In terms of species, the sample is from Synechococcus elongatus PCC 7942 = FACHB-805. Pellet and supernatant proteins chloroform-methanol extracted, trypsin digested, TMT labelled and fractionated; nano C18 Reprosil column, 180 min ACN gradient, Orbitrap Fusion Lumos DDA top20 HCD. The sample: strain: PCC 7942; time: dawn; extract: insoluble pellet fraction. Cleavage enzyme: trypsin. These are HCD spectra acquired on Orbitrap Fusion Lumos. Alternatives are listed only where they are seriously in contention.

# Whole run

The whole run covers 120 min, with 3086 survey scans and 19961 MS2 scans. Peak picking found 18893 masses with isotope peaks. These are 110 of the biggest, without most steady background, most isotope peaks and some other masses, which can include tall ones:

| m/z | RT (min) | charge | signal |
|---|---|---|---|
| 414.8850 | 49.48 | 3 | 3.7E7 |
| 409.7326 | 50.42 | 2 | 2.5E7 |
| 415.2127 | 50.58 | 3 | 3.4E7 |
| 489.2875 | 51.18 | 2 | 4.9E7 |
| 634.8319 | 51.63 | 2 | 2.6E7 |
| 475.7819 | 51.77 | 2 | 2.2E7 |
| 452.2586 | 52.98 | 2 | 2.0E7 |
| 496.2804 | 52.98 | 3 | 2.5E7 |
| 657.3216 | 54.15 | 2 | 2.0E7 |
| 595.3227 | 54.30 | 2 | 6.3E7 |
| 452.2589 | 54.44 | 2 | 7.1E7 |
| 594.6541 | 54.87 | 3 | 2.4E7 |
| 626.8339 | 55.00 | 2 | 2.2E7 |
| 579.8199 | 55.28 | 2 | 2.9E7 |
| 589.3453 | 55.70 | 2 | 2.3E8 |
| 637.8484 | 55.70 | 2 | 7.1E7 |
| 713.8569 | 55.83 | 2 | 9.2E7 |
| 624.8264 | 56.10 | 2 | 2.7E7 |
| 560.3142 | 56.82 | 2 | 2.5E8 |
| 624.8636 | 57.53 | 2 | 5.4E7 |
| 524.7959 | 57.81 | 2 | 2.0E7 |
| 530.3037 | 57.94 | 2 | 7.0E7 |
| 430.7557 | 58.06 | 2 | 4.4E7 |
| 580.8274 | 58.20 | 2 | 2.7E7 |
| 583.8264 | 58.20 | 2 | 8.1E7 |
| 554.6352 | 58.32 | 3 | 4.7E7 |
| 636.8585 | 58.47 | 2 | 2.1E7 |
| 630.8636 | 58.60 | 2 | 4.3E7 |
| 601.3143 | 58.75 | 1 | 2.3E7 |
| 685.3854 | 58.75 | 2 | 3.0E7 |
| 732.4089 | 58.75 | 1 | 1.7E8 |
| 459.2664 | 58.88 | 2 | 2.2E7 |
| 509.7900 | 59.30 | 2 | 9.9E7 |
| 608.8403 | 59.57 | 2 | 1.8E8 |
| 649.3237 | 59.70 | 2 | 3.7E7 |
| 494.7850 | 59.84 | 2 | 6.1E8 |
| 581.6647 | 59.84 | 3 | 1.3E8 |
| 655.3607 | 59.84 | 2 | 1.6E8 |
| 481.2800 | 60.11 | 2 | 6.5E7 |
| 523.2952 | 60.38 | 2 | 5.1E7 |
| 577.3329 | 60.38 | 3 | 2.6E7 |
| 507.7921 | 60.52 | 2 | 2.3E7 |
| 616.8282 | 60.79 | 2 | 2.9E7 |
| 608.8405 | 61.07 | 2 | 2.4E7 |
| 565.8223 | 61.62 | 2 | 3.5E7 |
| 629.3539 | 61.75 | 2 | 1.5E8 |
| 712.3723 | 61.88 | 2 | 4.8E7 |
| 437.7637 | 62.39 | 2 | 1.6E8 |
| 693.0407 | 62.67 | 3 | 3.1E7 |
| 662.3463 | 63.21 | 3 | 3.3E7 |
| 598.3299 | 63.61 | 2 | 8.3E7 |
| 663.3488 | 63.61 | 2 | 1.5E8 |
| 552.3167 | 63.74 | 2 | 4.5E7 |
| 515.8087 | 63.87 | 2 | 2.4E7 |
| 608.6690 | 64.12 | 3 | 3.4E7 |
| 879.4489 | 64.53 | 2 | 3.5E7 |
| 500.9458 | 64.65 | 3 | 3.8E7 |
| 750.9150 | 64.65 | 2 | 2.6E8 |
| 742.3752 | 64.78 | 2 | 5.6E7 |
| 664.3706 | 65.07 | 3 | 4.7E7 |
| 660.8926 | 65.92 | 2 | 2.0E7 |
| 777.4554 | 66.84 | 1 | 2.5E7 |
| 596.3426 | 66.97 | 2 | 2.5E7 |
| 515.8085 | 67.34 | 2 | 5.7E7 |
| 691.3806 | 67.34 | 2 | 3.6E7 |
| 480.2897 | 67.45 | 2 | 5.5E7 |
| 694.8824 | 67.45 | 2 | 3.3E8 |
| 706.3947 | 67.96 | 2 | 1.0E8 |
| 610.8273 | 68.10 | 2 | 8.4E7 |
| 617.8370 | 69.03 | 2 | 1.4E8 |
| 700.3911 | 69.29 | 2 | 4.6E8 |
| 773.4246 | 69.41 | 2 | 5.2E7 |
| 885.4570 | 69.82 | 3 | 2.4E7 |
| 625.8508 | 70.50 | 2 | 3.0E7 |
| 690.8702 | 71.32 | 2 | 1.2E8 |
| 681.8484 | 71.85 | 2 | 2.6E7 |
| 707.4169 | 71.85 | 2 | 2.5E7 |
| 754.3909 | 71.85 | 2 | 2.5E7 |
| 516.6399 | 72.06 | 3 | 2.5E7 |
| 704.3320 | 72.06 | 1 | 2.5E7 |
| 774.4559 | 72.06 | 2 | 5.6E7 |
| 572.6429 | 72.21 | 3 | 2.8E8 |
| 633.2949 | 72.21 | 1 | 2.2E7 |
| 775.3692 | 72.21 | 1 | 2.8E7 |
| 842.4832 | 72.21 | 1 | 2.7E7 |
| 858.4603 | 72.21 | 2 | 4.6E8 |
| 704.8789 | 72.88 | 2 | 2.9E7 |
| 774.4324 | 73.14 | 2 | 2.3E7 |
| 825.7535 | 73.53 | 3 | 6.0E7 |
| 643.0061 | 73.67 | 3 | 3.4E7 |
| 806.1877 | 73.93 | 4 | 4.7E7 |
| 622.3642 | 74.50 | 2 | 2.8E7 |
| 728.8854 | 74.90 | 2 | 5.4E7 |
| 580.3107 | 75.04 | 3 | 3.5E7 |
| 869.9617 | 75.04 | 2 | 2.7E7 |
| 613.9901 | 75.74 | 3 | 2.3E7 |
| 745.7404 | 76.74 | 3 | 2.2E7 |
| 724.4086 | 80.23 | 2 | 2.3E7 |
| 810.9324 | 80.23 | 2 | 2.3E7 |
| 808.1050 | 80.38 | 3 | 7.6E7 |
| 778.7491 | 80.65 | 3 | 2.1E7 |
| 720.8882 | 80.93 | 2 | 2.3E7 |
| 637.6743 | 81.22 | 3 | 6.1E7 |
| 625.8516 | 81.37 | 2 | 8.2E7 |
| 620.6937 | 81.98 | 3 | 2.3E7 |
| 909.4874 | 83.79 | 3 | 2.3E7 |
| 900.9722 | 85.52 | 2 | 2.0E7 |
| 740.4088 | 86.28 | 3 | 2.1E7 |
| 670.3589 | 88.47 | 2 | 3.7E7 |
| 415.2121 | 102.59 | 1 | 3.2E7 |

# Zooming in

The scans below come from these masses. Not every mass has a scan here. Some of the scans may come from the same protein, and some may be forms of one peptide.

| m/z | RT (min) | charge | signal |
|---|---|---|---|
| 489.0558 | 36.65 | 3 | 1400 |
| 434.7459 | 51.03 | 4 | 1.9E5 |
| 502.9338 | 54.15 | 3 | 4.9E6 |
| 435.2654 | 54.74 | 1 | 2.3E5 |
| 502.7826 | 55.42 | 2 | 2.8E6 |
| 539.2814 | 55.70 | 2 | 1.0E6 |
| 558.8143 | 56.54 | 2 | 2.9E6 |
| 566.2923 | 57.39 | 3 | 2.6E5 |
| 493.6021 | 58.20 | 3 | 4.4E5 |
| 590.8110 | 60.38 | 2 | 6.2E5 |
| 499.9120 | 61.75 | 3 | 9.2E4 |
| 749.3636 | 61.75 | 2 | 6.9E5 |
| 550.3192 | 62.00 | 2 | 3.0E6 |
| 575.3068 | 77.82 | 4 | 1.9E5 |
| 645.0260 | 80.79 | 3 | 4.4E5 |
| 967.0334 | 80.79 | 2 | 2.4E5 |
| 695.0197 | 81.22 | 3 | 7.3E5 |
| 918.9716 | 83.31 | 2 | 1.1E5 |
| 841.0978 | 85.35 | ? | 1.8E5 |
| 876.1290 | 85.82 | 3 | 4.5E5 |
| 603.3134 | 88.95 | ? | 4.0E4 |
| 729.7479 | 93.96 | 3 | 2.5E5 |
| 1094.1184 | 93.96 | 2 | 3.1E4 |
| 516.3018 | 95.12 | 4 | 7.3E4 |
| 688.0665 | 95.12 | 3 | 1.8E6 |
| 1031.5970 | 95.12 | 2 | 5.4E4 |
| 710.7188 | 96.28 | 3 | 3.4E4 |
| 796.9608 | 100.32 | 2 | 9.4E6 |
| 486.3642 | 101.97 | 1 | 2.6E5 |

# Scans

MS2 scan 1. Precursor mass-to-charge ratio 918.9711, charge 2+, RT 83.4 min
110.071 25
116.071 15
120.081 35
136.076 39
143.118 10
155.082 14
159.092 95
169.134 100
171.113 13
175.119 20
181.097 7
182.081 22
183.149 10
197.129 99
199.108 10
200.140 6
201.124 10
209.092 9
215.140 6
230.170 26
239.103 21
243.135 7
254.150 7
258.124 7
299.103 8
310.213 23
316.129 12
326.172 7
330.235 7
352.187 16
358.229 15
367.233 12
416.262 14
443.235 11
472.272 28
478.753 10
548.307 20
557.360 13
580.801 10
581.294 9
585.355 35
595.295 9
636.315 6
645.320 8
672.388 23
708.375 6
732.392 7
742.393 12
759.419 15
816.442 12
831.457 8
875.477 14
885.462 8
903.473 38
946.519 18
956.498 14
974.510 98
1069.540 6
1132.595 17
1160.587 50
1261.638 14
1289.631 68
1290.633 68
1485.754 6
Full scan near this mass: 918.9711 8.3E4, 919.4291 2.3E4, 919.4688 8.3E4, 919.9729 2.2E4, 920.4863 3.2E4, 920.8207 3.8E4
What it could be:
1. (tmt)-QNISSGSAWEPVLGY (99%)
Fragment matches:
182.081,y1
239.103,y2
352.187,y3
548.307,y5
358.229,b1
472.272,b2
585.355,b3
672.388,b4
759.419,b5
816.442,b6
903.473,b7
974.510,b8
1160.587,b9
1289.631,b10
1485.754,b12
742.393,b5-NH3
885.462,b7-H2O
956.498,b8-H2O
330.235,a1
557.360,a3
875.477,a7
946.519,a8
1132.595,a9
1261.638,a10
143.118,int LG-CO
169.134,int PV-CO
171.113,int LG
197.129,int PV
201.124,int IS
258.124,int AW
310.213,int PVL
316.129,int WE
326.172,int EPV
367.233,int PVLG
136.076,Y immonium
159.092,W immonium
230.170,cleaved tag
1290.633,b10 isotope

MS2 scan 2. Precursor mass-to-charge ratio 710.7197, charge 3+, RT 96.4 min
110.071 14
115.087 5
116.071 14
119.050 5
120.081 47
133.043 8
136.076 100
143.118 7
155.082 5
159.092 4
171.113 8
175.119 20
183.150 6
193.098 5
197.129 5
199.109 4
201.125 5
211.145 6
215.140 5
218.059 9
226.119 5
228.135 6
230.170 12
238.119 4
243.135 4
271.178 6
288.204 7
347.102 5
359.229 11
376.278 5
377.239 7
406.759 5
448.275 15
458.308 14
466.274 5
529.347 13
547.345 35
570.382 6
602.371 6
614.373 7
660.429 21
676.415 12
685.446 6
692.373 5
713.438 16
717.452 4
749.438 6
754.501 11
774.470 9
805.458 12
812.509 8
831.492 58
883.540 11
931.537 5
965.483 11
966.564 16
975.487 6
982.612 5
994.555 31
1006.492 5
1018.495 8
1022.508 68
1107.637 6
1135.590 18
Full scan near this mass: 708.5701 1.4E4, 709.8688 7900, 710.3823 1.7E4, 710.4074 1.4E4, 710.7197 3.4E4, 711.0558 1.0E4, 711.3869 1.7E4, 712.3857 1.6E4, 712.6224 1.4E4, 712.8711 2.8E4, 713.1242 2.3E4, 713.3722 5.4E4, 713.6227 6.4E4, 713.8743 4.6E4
What it could be: none found

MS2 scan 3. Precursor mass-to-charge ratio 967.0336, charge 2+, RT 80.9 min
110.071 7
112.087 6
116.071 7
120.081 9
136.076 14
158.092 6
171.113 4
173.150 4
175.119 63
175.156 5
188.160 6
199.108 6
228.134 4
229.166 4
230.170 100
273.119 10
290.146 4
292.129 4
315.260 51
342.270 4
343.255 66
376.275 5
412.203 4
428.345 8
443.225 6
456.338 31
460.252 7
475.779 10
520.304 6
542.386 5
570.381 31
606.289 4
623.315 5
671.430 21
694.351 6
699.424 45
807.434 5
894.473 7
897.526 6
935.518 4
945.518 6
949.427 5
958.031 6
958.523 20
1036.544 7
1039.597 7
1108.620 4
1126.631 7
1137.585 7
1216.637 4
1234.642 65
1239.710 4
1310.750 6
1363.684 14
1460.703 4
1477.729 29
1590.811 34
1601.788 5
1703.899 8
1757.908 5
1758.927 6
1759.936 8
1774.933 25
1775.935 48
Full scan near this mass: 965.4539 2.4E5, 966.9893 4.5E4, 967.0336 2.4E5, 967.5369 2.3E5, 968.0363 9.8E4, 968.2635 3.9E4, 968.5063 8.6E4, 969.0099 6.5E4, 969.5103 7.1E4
What it could be:
1. (tmt)-ILNEPTAASLAYGLDR (99%)
Fragment matches:
175.119,y1
290.146,y2
460.252,y4
623.315,y5
694.351,y6
807.434,y7
894.473,y8
1036.544,y10
1137.585,y11
1234.642,y12
1363.684,y13
1477.729,y14
1590.811,y15
343.255,b1
456.338,b2
570.381,b3
699.424,b4
897.526,b6
1039.597,b8
1126.631,b9
1239.710,b10
1310.750,b11
158.092,y1-NH3
273.119,y2-NH3
443.225,y4-NH3
606.289,y5-NH3
1216.637,y12-H2O
1460.703,y14-NH3
1108.620,b9-H2O
315.260,a1
428.345,a2
542.386,a3
671.430,a4
958.031,parent-H2O++
958.523,parent-NH3++
171.113,int GL
199.108,int PT
228.134,int LN
292.129,int AYG
112.087,R-NH3 immonium
136.076,Y immonium
230.170,cleaved tag

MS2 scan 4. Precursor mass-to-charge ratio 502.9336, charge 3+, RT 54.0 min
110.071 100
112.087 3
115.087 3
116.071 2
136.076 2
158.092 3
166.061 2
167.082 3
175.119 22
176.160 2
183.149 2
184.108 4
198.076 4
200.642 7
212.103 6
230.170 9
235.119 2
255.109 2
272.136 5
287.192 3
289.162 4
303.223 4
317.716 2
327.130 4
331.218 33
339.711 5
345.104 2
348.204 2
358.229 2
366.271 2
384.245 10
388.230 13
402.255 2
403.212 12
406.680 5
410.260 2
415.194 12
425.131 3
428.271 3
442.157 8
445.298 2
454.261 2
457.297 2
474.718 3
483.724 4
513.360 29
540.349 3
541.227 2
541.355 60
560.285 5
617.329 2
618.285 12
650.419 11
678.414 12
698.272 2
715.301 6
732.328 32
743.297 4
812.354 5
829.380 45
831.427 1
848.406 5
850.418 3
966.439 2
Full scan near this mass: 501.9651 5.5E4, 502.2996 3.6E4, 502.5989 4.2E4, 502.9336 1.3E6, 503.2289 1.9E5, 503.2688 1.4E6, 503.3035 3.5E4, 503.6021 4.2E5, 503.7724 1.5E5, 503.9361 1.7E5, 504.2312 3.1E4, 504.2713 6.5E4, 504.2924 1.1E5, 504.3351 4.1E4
What it could be:
1. (tmt)-TPIHPNDDVNR (99%)
Fragment matches:
175.119,y1
289.162,y2
388.230,y3
618.285,y5
732.328,y6
829.380,y7
415.194,y7++
966.439,y8
483.724,y8++
331.218,b1
428.271,b2
541.355,b3
678.414,b4
339.711,b4++
560.285,b8++
158.092,y1-NH3
272.136,y2-NH3
715.301,y6-NH3
812.354,y7-NH3
406.680,y7-NH3++
474.718,y8-H2O++
410.260,b2-H2O
303.223,a1
513.360,a3
650.419,a4
184.108,int PN-CO
212.103,int PN
235.119,int HP
327.130,int PND
345.104,int NDD
348.204,int PIH
442.157,int PNDD
541.227,int PNDDV
110.071,H immonium
112.087,R-NH3 immonium
230.170,cleaved tag

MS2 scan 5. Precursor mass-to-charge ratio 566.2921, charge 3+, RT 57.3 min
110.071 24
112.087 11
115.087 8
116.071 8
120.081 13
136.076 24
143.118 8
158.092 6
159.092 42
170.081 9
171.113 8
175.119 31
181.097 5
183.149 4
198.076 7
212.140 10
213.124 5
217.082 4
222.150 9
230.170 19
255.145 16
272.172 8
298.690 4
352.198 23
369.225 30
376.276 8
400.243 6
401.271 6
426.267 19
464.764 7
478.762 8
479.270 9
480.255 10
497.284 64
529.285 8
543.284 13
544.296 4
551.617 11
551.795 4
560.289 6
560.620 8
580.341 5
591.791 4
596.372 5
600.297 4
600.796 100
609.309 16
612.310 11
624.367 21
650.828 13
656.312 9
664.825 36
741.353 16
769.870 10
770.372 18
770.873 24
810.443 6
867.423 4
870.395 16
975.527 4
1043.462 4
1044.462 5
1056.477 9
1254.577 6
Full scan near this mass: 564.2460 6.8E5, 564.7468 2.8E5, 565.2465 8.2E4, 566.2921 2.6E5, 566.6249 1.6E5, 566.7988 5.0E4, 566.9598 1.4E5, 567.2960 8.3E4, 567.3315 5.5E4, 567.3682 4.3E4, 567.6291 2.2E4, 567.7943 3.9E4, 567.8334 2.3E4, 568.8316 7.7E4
What it could be:
1. (tmt)-GRPTWEEDQPPR (99%)
Fragment matches:
175.119,y1
272.172,y2
369.225,y3
497.284,y4
612.310,y5
741.353,y6
870.395,y7
1056.477,y8
1254.577,y10
222.150,b2++
478.762,b6++
543.284,b7++
600.796,b8++
664.825,b9++
158.092,y1-NH3
255.145,y2-NH3
352.198,y3-NH3
479.270,y4-H2O
480.255,y4-NH3
426.267,b2-NH3
624.367,b4-NH3
810.443,b5-NH3
591.791,b8-H2O++
656.312,b9-NH3++
560.289,parent-H2O+++
560.620,parent-NH3+++
112.087,R-NH3 immonium
159.092,W immonium
230.170,cleaved tag

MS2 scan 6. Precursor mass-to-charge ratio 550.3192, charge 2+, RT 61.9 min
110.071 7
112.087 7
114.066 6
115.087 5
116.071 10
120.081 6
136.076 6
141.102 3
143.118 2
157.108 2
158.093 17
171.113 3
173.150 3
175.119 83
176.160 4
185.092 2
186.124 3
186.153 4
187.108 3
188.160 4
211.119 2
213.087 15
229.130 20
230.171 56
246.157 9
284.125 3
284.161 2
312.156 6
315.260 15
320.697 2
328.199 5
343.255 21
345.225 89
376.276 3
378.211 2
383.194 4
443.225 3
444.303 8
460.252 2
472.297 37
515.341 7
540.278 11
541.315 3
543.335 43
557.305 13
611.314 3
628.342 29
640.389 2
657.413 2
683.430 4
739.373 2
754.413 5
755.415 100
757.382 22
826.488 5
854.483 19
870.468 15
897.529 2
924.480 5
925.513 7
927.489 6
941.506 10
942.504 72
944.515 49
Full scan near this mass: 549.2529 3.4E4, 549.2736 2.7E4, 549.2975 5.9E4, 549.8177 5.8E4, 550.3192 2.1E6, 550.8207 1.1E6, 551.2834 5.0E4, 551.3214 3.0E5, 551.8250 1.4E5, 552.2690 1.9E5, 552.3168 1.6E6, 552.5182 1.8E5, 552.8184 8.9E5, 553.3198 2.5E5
What it could be:
1. (tmt)-LEAPDVAR (99%)
Fragment matches:
175.119,y1
246.157,y2
345.225,y3
460.252,y4
557.305,y5
628.342,y6
757.382,y7
343.255,b1
472.297,b2
543.335,b3
640.389,b4
755.415,b5
854.483,b6
925.513,b7
157.108,y1-H2O
158.093,y1-NH3
229.130,y2-NH3
328.199,y3-NH3
443.225,y4-NH3
540.278,y5-NH3
611.314,y6-NH3
739.373,y7-H2O
315.260,a1
444.303,a2
515.341,a3
826.488,a6
897.529,a7
541.315,parent-H2O++
143.118,int VA-CO
171.113,int VA
185.092,int PD-CO
213.087,int PD
284.125,int APD
312.156,int PDV
383.194,int APDV
112.087,R-NH3 immonium
230.171,cleaved tag

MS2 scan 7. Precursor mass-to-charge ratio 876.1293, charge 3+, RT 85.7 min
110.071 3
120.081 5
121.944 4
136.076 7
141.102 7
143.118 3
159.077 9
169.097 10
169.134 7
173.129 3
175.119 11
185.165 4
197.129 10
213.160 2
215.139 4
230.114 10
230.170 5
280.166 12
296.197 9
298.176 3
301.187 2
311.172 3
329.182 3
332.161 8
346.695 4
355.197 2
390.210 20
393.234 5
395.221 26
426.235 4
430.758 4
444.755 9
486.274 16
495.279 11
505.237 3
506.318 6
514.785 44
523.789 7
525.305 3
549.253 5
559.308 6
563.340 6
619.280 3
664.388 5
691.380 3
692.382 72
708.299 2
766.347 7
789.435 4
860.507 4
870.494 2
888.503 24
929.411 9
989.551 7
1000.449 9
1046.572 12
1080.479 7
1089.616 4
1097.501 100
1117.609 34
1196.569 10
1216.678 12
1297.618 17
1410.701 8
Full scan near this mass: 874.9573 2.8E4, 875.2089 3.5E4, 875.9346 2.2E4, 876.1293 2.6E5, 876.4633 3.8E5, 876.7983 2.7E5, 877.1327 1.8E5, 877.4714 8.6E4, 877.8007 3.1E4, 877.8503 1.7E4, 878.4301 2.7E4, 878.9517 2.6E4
What it could be:
1. (tmt)-YLGEPVTGAVITVPAYFNDSQR (99%)
Fragment matches:
175.119,y1
390.210,y3
505.237,y4
619.280,y5
766.347,y6
929.411,y7
1000.449,y8
1097.501,y9
549.253,y9++
1196.569,y10
1297.618,y11
1410.701,y12
393.234,b1
506.318,b2
563.340,b3
692.382,b4
789.435,b5
888.503,b6
989.551,b7
1046.572,b8
1117.609,b9
1216.678,b10
1080.479,y9-NH3
870.494,b6-H2O
664.388,a4
860.507,a6
1089.616,a9
141.102,int PA-CO
159.077,int TG
169.097,int PA
169.134,int PV-CO
185.165,int VI-CO
197.129,int PV
213.160,int VI
215.139,int IT
230.114,int TGA
280.166,int PVT-H2O
298.176,int PVT
329.182,int VTGA
332.161,int PAY
355.197,int PVTG
426.235,int PVTGA
525.305,int PVTGAV
708.299,int PAYFND
120.081,F immonium
136.076,Y immonium
230.170,cleaved tag

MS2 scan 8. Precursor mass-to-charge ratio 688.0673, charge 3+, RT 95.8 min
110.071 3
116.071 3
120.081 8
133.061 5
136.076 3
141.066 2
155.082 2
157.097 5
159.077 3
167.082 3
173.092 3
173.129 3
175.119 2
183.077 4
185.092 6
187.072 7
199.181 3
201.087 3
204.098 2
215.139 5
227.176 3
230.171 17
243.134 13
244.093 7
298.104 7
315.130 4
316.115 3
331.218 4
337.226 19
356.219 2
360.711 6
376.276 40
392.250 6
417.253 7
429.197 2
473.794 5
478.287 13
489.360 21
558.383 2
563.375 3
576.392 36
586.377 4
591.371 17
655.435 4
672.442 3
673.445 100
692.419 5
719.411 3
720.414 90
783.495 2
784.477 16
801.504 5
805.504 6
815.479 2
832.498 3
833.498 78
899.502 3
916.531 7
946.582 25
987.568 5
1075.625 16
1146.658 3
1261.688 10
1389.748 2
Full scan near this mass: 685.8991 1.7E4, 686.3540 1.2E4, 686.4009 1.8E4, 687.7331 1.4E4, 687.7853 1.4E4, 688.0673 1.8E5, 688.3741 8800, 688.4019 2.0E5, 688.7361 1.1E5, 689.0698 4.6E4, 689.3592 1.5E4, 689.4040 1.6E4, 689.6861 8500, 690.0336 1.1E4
What it could be:
1. (tmt)-TFLELLEADQPSLK(tmt) (99%)
Fragment matches:
376.276,y1
489.360,y2
576.392,y3
673.445,y4
337.226,y4++
801.504,y5
916.531,y6
987.568,y7
331.218,b1
478.287,b2
591.371,b3
720.414,b4
833.498,b5
946.582,b6
1075.625,b7
1146.658,b8
1261.688,b9
1389.748,b10
558.383,y3-H2O
655.435,y4-H2O
783.495,y5-H2O
784.477,y5-NH3
392.250,y5-H2O++
899.502,y6-NH3
563.375,a3
692.419,a4
805.504,a5
157.097,int PS-CO
159.077,int AD-CO
167.082,int PS-H2O
173.092,int EA-CO
183.077,int EA-H2O
185.092,int PS
187.072,int AD
199.181,int LL-CO
201.087,int EA
215.139,int LE-CO
227.176,int LL
243.134,int LE
244.093,int DQ
298.104,int EAD-H2O
315.130,int ADQ
316.115,int EAD
356.219,int LEL
429.197,int LEAD
120.081,F immonium
230.171,cleaved tag

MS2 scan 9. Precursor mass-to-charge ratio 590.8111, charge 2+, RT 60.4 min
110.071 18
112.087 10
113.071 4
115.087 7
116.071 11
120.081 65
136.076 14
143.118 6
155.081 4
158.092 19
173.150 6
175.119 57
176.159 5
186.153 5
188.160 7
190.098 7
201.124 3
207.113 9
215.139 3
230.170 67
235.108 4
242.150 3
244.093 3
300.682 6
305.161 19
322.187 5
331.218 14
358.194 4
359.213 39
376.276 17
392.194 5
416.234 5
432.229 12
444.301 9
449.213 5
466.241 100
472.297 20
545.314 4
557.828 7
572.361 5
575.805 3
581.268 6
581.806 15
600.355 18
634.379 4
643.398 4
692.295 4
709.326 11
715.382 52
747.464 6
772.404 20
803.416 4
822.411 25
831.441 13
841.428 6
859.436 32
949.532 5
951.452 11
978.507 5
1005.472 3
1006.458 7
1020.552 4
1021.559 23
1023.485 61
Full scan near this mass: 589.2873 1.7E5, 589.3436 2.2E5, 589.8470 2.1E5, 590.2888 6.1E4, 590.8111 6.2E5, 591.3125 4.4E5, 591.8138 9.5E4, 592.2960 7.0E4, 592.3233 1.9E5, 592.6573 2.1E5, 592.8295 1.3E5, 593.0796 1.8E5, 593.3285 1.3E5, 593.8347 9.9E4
What it could be:
1. (tmt)-EIQDGSFR (99%)
Fragment matches:
175.119,y1
322.187,y2
466.241,y4
581.268,y5
709.326,y6
822.411,y7
359.213,b1
472.297,b2
600.355,b3
715.382,b4
772.404,b5
859.436,b6
158.092,y1-NH3
305.161,y2-NH3
392.194,y3-NH3
449.213,y4-NH3
692.295,y6-NH3
841.428,b6-H2O
331.218,a1
444.301,a2
572.361,a3
831.441,a6
581.806,parent-H2O++
207.113,int SF-CO
235.108,int SF
242.150,int IQ
244.093,int QD
112.087,R-NH3 immonium
120.081,F immonium
230.170,cleaved tag

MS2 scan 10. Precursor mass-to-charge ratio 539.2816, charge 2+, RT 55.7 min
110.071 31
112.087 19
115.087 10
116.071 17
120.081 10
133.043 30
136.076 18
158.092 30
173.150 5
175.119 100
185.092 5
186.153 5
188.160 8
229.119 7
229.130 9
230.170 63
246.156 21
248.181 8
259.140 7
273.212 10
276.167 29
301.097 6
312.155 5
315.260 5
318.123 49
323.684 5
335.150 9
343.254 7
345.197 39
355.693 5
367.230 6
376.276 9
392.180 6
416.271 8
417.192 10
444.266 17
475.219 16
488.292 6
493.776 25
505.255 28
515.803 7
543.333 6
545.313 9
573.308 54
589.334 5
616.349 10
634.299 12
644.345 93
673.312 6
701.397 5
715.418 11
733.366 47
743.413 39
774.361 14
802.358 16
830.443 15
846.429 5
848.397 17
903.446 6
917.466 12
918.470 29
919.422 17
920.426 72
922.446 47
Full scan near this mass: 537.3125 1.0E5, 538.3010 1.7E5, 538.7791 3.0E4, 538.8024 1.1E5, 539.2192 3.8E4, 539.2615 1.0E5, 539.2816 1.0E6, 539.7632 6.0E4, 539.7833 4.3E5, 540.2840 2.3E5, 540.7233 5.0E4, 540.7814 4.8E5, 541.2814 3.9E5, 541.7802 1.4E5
What it could be:
1. (tmt)-DVEAVC(cam)R (99%)
Fragment matches:
175.119,y1
335.150,y2
505.255,y4
634.299,y5
733.366,y6
345.197,b1
444.266,b2
573.308,b3
644.345,b4
743.413,b5
903.446,b6
158.092,y1-NH3
318.123,y2-NH3
417.192,y3-NH3
416.271,a2
545.313,a3
616.349,a4
715.418,a5
229.119,int VE
112.087,R-NH3 immonium
133.043,C(cam) immonium
230.170,cleaved tag

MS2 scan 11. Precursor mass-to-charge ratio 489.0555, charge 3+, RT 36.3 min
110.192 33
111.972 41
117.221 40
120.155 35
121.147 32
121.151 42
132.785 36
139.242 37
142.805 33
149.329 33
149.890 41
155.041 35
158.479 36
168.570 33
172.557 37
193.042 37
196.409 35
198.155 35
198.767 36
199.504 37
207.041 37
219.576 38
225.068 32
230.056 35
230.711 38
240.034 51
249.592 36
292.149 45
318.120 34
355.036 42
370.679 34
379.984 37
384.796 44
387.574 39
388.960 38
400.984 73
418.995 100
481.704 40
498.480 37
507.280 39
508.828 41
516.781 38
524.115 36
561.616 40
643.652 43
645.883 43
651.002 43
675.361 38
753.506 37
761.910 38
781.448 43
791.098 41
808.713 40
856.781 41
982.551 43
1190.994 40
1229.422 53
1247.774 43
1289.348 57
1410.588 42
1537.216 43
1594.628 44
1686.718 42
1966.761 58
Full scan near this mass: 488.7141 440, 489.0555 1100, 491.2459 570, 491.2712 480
What it could be: unidentified

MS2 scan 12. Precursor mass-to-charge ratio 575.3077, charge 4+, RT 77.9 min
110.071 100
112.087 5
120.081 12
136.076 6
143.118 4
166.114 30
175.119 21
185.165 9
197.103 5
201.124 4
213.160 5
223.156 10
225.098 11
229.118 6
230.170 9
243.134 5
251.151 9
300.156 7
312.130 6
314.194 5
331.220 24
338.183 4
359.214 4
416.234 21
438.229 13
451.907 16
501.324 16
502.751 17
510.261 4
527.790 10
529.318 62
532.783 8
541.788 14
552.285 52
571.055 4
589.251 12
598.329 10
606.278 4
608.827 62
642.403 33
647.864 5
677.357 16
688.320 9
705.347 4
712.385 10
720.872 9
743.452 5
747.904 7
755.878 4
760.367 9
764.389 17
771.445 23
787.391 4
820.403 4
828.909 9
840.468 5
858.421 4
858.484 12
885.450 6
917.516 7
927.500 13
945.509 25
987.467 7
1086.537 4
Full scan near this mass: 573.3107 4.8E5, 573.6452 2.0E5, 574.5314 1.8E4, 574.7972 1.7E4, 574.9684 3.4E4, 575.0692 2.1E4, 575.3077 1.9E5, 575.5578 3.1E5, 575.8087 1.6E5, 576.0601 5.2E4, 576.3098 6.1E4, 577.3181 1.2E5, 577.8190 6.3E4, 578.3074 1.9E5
What it could be:
1. (tmt)-EGILESSHLVEAVVC(cam)DRR (99%)
Fragment matches:
175.119,y1
331.220,y2
166.114,y2++
606.278,y4
705.347,y5
438.229,y7++
502.751,y8++
552.285,y9++
608.827,y10++
677.357,y11++
451.907,y11+++
720.872,y12++
764.389,y13++
828.909,y14++
885.450,y15++
359.214,b1
416.234,b2
529.318,b3
642.403,b4
771.445,b5
858.484,b6
945.509,b7
541.788,b8++
598.329,b9++
647.864,b10++
712.385,b11++
747.904,b12++
314.194,y2-NH3
589.251,y4-NH3
688.320,y5-NH3
787.391,y6-NH3
858.421,y7-NH3
987.467,y8-NH3
1086.537,y9-NH3
755.878,y13-NH3++
820.403,y14-NH3++
840.468,b6-H2O
927.500,b7-H2O
532.783,b8-H2O++
501.324,a3
743.452,a5
917.516,a7
571.055,parent-NH3++++
185.165,int LV-CO
197.103,int SH-CO
201.124,int VE-CO
213.160,int LV
223.156,int HL-CO
225.098,int SH
229.118,int VE
243.134,int LE
251.151,int HL
300.156,int VEA
312.130,int SSH
338.183,int SHL
110.071,H immonium
112.087,R-NH3 immonium
230.170,cleaved tag

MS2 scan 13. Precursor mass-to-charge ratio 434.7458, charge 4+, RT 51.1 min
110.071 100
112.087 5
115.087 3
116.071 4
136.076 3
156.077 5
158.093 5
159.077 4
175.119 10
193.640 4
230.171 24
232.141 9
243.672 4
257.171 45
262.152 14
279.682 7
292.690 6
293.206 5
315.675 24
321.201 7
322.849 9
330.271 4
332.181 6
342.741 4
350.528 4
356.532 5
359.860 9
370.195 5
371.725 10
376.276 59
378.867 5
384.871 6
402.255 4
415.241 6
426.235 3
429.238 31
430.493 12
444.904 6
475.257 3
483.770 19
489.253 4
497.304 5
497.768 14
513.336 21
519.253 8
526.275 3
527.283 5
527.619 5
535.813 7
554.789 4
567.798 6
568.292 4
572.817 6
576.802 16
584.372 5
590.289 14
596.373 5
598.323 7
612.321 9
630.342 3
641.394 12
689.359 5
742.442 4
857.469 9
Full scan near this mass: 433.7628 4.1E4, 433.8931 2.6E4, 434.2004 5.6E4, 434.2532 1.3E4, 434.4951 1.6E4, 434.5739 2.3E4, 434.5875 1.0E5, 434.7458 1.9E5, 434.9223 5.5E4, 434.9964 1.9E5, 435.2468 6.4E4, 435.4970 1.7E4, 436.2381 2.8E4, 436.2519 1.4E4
What it could be:
1. (tmt)-REDLNHTGAHK(tmt) (99%)
Fragment matches:
376.276,y1
513.336,y2
257.171,y2++
584.372,y3
292.690,y3++
641.394,y4
321.201,y4++
742.442,y5
371.725,y5++
193.640,b1++
630.342,b3
315.675,b3++
857.469,b5
429.238,b5++
497.768,b6++
332.181,b6+++
576.802,b8++
384.871,b8+++
612.321,b9++
497.304,b2-H2O
489.253,b6-NH3++
567.798,b8-H2O++
568.292,b8-NH3++
430.493,parent-NH3++++
159.077,int TG
110.071,H immonium
112.087,R-NH3 immonium
230.171,cleaved tag

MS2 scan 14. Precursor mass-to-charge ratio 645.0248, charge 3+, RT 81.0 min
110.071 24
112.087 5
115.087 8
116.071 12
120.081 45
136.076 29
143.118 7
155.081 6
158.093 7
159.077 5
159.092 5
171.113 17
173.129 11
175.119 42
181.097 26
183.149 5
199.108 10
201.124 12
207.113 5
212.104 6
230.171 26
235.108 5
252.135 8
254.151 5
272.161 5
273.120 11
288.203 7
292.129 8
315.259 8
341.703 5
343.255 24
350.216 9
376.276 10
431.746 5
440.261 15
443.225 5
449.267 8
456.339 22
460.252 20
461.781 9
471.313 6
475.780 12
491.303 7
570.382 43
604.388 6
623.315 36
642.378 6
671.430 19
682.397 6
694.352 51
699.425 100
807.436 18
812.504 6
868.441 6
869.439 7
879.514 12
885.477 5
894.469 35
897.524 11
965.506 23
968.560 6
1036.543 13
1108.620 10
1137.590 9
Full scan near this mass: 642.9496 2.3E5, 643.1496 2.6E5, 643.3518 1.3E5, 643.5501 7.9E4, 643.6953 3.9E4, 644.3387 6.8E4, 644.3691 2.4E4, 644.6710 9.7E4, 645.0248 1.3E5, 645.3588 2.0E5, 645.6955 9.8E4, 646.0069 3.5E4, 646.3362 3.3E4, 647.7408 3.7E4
The same neutral mass as scan 3, in a different charge state and at about the same time. Shared peaks include scan 3's y1, y4, y5, y6, y7, y8, y10 and y11.
What it could be:
1. (tmt)-ILNEPTAASLAYGLDR (99%)
Fragment matches:
175.119,y1
460.252,y4
623.315,y5
694.352,y6
807.436,y7
894.469,y8
965.506,y9
1036.543,y10
1137.590,y11
343.255,b1
456.339,b2
570.382,b3
699.425,b4
897.524,b6
968.560,b7
158.093,y1-NH3
273.120,y2-NH3
443.225,y4-NH3
682.397,b4-NH3
879.514,b6-H2O
1108.620,b9-H2O
315.259,a1
671.430,a4
143.118,int GL-CO
159.077,int AS
171.113,int GL
173.129,int SL-CO
181.097,int PT-H2O
199.108,int PT
201.124,int SL
207.113,int AY-CO
235.108,int AY
254.151,int ASL-H2O
272.161,int ASL
292.129,int AYG
112.087,R-NH3 immonium
136.076,Y immonium
230.171,cleaved tag

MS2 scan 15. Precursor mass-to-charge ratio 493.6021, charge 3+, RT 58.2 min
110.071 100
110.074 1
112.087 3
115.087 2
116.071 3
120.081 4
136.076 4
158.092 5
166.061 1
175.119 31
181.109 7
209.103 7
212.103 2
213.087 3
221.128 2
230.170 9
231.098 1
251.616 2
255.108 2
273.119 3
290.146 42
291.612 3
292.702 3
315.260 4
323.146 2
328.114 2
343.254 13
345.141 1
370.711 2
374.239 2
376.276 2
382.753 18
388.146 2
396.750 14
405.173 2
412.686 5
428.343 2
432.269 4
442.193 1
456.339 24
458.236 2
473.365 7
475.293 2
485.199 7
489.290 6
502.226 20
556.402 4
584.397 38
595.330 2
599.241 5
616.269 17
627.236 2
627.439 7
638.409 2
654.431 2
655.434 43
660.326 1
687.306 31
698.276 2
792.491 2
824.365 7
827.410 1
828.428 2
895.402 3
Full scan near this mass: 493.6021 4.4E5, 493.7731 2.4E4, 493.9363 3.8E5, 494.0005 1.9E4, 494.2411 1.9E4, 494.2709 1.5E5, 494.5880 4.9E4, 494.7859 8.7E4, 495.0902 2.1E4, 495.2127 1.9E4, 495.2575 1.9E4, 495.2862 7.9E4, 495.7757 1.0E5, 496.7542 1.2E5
What it could be:
1. (tmt)-LLQAHANPDDR (99%)
Fragment matches:
175.119,y1
290.146,y2
405.173,y3
502.226,y4
251.616,y4++
616.269,y5
687.306,y6
824.365,y7
412.686,y7++
895.402,y8
343.254,b1
456.339,b2
584.397,b3
655.434,b4
792.491,b5
396.750,b5++
432.269,b6++
489.290,b7++
595.330,b9++
158.092,y1-NH3
273.119,y2-NH3
388.146,y3-NH3
485.199,y4-NH3
599.241,y5-NH3
638.409,b4-NH3
315.260,a1
428.343,a2
556.402,a3
627.439,a4
181.109,int AH-CO
209.103,int AH
212.103,int NP
213.087,int PD
323.146,int HAN
328.114,int PDD
110.071,H immonium
112.087,R-NH3 immonium
230.170,cleaved tag

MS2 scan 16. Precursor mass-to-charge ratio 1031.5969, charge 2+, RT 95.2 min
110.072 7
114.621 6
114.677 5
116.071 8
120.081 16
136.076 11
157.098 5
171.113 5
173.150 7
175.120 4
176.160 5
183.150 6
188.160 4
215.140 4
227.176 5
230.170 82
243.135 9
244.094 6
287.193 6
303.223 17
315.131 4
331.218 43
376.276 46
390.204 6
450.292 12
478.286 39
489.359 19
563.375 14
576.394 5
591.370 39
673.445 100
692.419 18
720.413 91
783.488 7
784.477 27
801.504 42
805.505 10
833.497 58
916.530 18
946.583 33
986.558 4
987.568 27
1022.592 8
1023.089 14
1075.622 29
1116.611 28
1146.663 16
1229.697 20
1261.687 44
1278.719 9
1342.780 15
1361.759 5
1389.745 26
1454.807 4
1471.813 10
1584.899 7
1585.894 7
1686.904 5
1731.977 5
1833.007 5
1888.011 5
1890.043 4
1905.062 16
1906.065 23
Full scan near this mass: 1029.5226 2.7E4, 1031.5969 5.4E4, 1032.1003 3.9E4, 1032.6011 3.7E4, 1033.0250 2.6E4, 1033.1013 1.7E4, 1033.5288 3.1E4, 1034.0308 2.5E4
The same neutral mass as scan 8, at another charge. Shared peaks include scan 8's b10, y1, y2, y3, y4, y5, y6 and y7.
What it could be:
1. (tmt)-TFLELLEADQPSLK(tmt) (99%)
Fragment matches:
376.276,y1
489.359,y2
576.394,y3
673.445,y4
801.504,y5
916.530,y6
987.568,y7
1116.611,y8
1229.697,y9
1342.780,y10
1471.813,y11
1584.899,y12
1731.977,y13
331.218,b1
478.286,b2
591.370,b3
720.413,b4
833.497,b5
946.583,b6
1075.622,b7
1146.663,b8
1261.687,b9
1389.745,b10
1686.904,b13
783.488,y5-H2O
784.477,y5-NH3
1454.807,y11-NH3
303.223,a1
450.292,a2
563.375,a3
692.419,a4
805.505,a5
1361.759,a10
1022.592,parent-H2O++
1023.089,parent-NH3++
215.140,int LE-CO
227.176,int LL
243.135,int LE
244.094,int DQ
315.131,int ADQ
390.204,int FLE
120.081,F immonium
230.170,cleaved tag
1585.894,y12 isotope

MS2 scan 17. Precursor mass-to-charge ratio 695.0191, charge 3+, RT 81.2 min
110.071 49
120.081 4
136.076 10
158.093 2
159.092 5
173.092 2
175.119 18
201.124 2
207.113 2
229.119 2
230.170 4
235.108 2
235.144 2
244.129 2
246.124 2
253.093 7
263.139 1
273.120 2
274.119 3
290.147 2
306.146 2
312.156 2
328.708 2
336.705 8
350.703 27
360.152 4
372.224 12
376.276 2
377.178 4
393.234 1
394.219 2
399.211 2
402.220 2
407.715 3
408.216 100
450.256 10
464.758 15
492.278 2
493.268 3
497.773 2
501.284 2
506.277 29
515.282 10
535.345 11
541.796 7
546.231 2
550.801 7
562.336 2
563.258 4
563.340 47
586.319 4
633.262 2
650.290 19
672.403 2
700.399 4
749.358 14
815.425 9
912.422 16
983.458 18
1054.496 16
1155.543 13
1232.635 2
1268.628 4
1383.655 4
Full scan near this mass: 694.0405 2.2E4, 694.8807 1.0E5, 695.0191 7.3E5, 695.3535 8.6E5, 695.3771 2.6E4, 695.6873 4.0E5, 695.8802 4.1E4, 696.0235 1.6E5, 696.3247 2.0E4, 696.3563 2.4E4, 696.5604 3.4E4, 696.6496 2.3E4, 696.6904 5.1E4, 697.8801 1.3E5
What it could be:
1. (tmt)-YGLHDLTAAYVSWSDR (99%)
Fragment matches:
175.119,y1
290.147,y2
377.178,y3
563.258,y4
650.290,y5
749.358,y6
912.422,y7
983.458,y8
1054.496,y9
1155.543,y10
1268.628,y11
1383.655,y12
393.234,b1
450.256,b2
563.340,b3
700.399,b4
350.703,b4++
815.425,b5
408.216,b5++
464.758,b6++
515.282,b7++
550.801,b8++
586.319,b9++
158.093,y1-NH3
273.120,y2-NH3
360.152,y3-NH3
546.231,y4-NH3
633.262,y5-NH3
399.211,b5-H2O++
506.277,b7-H2O++
541.796,b8-H2O++
535.345,a3
672.403,a4
173.092,int TA
201.124,int DL-CO
207.113,int AY-CO
229.119,int DL
235.108,int AY
235.144,int YV-CO
244.129,int TAA
246.124,int SW-CO
253.093,int HD
263.139,int YV
274.119,int SW
306.146,int AAY
110.071,H immonium
136.076,Y immonium
159.092,W immonium
230.170,cleaved tag

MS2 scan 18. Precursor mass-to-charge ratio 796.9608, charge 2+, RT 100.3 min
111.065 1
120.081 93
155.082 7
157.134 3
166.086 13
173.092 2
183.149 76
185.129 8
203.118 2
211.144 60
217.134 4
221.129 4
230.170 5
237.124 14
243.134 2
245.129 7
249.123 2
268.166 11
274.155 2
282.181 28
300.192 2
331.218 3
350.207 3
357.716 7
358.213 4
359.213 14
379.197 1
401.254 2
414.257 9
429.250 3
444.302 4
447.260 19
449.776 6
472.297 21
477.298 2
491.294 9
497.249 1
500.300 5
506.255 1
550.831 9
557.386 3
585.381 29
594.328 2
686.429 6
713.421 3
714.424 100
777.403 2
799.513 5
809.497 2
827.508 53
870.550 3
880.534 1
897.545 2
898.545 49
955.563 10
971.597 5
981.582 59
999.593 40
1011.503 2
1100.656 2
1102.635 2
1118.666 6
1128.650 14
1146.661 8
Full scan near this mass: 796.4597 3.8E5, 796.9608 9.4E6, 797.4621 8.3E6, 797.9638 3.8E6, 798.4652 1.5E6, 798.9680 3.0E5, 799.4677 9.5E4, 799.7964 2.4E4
What it could be:
1. (tmt)-ELLELATFPLAF (99%)
Fragment matches:
166.086,y1
237.124,y2
350.207,y3
447.260,y4
594.328,y5
359.213,b1
472.297,b2
585.381,b3
714.424,b4
827.508,b5
898.545,b6
999.593,b7
1146.661,b8
429.250,y4-H2O
809.497,b5-H2O
880.534,b6-H2O
981.582,b7-H2O
1128.650,b8-H2O
331.218,a1
444.302,a2
557.386,a3
686.429,a4
799.513,a5
870.550,a6
971.597,a7
1118.666,a8
155.082,int AT-H2O
157.134,int LA-CO
173.092,int AT
183.149,int PL-CO
185.129,int LA
211.144,int PL
217.134,int FP-CO
221.129,int TF-CO
243.134,int LE
245.129,int FP
249.123,int TF
282.181,int PLA
358.213,int FPL
120.081,F immonium
230.170,cleaved tag

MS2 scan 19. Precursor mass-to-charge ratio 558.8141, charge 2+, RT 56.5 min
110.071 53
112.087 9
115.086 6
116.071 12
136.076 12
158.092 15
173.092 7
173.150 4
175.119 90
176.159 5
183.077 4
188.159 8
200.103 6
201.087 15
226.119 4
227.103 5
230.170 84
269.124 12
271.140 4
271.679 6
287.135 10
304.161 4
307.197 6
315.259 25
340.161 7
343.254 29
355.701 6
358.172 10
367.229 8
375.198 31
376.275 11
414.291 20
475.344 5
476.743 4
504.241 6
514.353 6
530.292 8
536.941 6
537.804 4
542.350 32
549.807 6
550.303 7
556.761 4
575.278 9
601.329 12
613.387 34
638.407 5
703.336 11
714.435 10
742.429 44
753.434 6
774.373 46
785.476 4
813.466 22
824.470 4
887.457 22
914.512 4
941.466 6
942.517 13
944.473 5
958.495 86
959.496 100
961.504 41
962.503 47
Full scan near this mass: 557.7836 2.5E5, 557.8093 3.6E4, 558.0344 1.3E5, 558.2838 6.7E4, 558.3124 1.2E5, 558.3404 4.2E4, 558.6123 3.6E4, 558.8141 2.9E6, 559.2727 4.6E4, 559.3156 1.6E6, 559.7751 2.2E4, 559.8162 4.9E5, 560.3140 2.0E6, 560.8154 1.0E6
What it could be:
1. (tmt)-LAQAEAER (50%)
2. (tmt)-IAQAEAER (50%)
Fragment matches, assuming the first:
175.119,y1
304.161,y2
375.198,y3
504.241,y4
575.278,y5
703.336,y6
774.373,y7
343.254,b1
414.291,b2
542.350,b3
613.387,b4
742.429,b5
813.466,b6
942.517,b7
158.092,y1-NH3
287.135,y2-NH3
358.172,y3-NH3
315.259,a1
514.353,a3
714.435,a5
785.476,a6
914.512,a7
549.807,parent-H2O++
550.303,parent-NH3++
173.092,int AE-CO
183.077,int AE-H2O
200.103,int AQ
201.087,int AE
271.140,int AQA
112.087,R-NH3 immonium
230.170,cleaved tag

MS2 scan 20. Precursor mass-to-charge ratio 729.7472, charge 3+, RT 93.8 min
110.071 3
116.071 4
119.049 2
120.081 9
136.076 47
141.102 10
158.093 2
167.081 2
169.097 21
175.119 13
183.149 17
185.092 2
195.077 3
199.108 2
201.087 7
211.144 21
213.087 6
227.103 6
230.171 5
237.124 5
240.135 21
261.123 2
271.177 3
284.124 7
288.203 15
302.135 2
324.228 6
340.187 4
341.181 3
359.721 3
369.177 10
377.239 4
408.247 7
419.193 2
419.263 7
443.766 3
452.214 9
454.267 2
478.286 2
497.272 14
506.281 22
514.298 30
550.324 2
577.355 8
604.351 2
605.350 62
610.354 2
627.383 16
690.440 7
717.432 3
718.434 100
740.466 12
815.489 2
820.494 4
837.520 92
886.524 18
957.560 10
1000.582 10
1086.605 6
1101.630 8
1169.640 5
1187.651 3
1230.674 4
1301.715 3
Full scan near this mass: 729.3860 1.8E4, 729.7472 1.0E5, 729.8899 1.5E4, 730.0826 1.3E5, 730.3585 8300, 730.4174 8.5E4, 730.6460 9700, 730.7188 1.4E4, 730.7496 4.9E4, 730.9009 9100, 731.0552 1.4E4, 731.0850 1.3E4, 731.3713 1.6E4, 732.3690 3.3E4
What it could be:
1. (tmt)-FEVIPAAETYPLLPELR (99%)
Fragment matches:
175.119,y1
288.203,y2
514.298,y4
627.383,y5
740.466,y6
837.520,y7
419.263,y7++
1000.582,y8
1101.630,y9
1230.674,y10
1301.715,y11
377.239,b1
506.281,b2
605.350,b3
718.434,b4
815.489,b5
886.524,b6
957.560,b7
1086.605,b8
1187.651,b9
158.093,y1-NH3
271.177,y2-NH3
497.272,y4-NH3
610.354,y5-NH3
820.494,y7-NH3
1169.640,b9-H2O
478.286,a2
577.355,a3
690.440,a4
141.102,int PA-CO
169.097,int PA
183.149,int IP-CO
199.108,int PE-CO
201.087,int AE
211.144,int IP
227.103,int PE
240.135,int PAA
261.123,int YP
284.124,int AET-H2O
302.135,int AET
324.228,int PLL
340.187,int LPE
369.177,int PAAE
550.324,int PLLPE
120.081,F immonium
136.076,Y immonium
230.171,cleaved tag

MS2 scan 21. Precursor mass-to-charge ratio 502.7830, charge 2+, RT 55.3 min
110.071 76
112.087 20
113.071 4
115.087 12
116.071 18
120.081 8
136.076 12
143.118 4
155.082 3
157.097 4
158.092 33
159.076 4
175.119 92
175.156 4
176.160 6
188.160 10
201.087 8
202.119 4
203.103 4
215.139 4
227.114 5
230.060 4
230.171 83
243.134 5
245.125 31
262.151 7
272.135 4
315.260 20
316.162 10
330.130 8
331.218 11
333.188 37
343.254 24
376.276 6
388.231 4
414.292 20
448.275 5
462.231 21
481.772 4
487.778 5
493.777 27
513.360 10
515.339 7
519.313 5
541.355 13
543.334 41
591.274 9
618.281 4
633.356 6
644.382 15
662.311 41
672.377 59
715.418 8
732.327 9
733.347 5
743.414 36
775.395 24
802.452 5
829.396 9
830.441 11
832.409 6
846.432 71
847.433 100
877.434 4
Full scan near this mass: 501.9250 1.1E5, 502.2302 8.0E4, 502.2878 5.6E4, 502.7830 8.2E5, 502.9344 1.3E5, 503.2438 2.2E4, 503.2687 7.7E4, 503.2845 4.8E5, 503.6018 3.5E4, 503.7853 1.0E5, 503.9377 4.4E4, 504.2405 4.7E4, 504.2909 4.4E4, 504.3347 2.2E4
What it could be:
1. (tmt)-LAEEASR (99%)
Fragment matches:
175.119,y1
262.151,y2
333.188,y3
462.231,y4
591.274,y5
662.311,y6
343.254,b1
414.292,b2
543.334,b3
672.377,b4
743.414,b5
830.441,b6
158.092,y1-NH3
245.125,y2-NH3
316.162,y3-NH3
315.260,a1
515.339,a3
644.382,a4
715.418,a5
802.452,a6
493.777,parent-H2O++
159.076,int AS
201.087,int AE
330.130,int AEE
112.087,R-NH3 immonium
230.171,cleaved tag

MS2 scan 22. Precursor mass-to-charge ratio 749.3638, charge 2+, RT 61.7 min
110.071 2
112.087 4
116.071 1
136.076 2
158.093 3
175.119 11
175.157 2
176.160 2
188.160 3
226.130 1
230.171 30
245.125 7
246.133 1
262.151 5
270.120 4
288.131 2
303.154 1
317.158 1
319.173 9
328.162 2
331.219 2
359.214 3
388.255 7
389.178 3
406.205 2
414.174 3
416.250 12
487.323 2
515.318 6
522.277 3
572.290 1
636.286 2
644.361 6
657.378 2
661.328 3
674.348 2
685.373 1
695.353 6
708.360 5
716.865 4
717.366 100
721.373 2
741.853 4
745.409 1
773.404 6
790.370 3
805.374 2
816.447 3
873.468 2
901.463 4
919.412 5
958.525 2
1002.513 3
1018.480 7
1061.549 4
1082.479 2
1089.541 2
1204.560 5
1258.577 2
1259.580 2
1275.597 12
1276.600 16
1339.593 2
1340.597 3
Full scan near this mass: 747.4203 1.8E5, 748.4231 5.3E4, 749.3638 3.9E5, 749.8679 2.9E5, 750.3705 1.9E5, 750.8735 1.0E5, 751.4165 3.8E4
What it could be:
1. (tmt)-WVEEQTSM(ox)SR (99%)
Fragment matches:
175.119,y1
262.151,y2
1082.479,y9
416.250,b1
515.318,b2
644.361,b3
773.404,b4
901.463,b5
1002.513,b6
1089.541,b7
158.093,y1-NH3
245.125,y2-NH3
661.328,y6-CH4SO
790.370,y7-CH4SO
919.412,y8-CH4SO
1018.480,y9-CH4SO
388.255,a1
487.323,a2
745.409,a4
873.468,a5
1061.549,a7
717.366,parent-CH4SO++
112.087,R-NH3 immonium
230.171,cleaved tag

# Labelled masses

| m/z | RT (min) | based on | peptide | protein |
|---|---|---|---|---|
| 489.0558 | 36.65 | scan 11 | unlabelled | - |
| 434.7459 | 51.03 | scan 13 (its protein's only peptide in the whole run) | (tmt)-REDLNHTGAHK(tmt) | trpB (rests on one peptide) |
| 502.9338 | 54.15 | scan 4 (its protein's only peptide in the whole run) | (tmt)-TPIHPNDDVNR | fumC (rests on one peptide) |
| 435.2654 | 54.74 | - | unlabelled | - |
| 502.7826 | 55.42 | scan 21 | (tmt)-LAEEASR | dnaK3 (or a close relative) |
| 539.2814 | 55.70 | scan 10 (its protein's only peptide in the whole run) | (tmt)-DVEAVC(cam)R | Glycolate oxidase subunit GlcD (Q31RL1) (rests on one peptide) |
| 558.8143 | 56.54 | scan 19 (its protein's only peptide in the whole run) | (tmt)-LAQAEAER (I or L uncertain) | Multidrug resistance efflux pump (A0A0H3K4E2) (rests on one peptide) |
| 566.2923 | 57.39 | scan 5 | (tmt)-GRPTWEEDQPPR | dnaK3 (or a close relative) |
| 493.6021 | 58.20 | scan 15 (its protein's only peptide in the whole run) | (tmt)-LLQAHANPDDR | Exonuclease RecJ (Q31QX0) (rests on one peptide) |
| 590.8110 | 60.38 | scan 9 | (tmt)-EIQDGSFR | Uncharacterized protein (Q31RJ4) |
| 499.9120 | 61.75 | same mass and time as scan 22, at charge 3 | (tmt)-WVEEQTSM(ox)SR | dnaK3 (or a close relative) |
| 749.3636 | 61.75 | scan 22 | (tmt)-WVEEQTSM(ox)SR | dnaK3 (or a close relative) |
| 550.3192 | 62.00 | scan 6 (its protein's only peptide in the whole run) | (tmt)-LEAPDVAR | tRNA threonylcarbamoyladenosine biosynthesis protein TsaE (Q31RA0) (rests on one peptide) |
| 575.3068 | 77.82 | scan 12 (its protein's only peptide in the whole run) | (tmt)-EGILESSHLVEAVVC(cam)DRR | Asparaginase (Q31RX1) (rests on one peptide) |
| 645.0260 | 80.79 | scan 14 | (tmt)-ILNEPTAASLAYGLDR | dnaK3 (or a close relative) |
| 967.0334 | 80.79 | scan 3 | (tmt)-ILNEPTAASLAYGLDR | dnaK3 (or a close relative) |
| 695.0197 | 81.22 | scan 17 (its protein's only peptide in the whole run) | (tmt)-YGLHDLTAAYVSWSDR | Flavoprotein (Q31M79) (rests on one peptide) |
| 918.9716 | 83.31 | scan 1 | (tmt)-QNISSGSAWEPVLGY | Uncharacterized protein (Q31KI1) |
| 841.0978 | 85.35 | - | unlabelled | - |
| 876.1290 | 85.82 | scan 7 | (tmt)-YLGEPVTGAVITVPAYFNDSQR | dnaK3 (or a close relative) |
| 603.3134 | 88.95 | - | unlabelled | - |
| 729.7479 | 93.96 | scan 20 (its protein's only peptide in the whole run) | (tmt)-FEVIPAAETYPLLPELR | Phosphatidylglycerol lysyltransferase C-terminal domain-containing protein (Q31Q13) (rests on one peptide) |
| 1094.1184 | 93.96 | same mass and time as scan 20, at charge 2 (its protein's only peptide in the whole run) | (tmt)-FEVIPAAETYPLLPELR | Phosphatidylglycerol lysyltransferase C-terminal domain-containing protein (Q31Q13) (rests on one peptide) |
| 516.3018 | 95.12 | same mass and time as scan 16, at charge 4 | (tmt)-TFLELLEADQPSLK(tmt) | Uncharacterized protein (Q31RJ4) |
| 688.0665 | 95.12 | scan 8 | (tmt)-TFLELLEADQPSLK(tmt) | Uncharacterized protein (Q31RJ4) |
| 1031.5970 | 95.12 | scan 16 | (tmt)-TFLELLEADQPSLK(tmt) | Uncharacterized protein (Q31RJ4) |
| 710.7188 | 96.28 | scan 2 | unlabelled | - |
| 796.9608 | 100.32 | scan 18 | (tmt)-ELLELATFPLAF | Uncharacterized protein (Q31KX7) |
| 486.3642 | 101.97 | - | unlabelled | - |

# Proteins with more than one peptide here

- Scans 3, 5, 7, 14, 21 and 22: 5 peptides of Chaperone protein dnaK3 (dnaK3, P50022). These scans cover residues 123-151, 168-183, 677-686 and 709-720 of its 749 residues. Each could also come from a close relative.
- Scans 8, 9 and 16: 2 peptides of Uncharacterized protein (Synpcc7942_0293, Q31RJ4). These scans cover residues 51-58 and 91-104 of its 112 residues.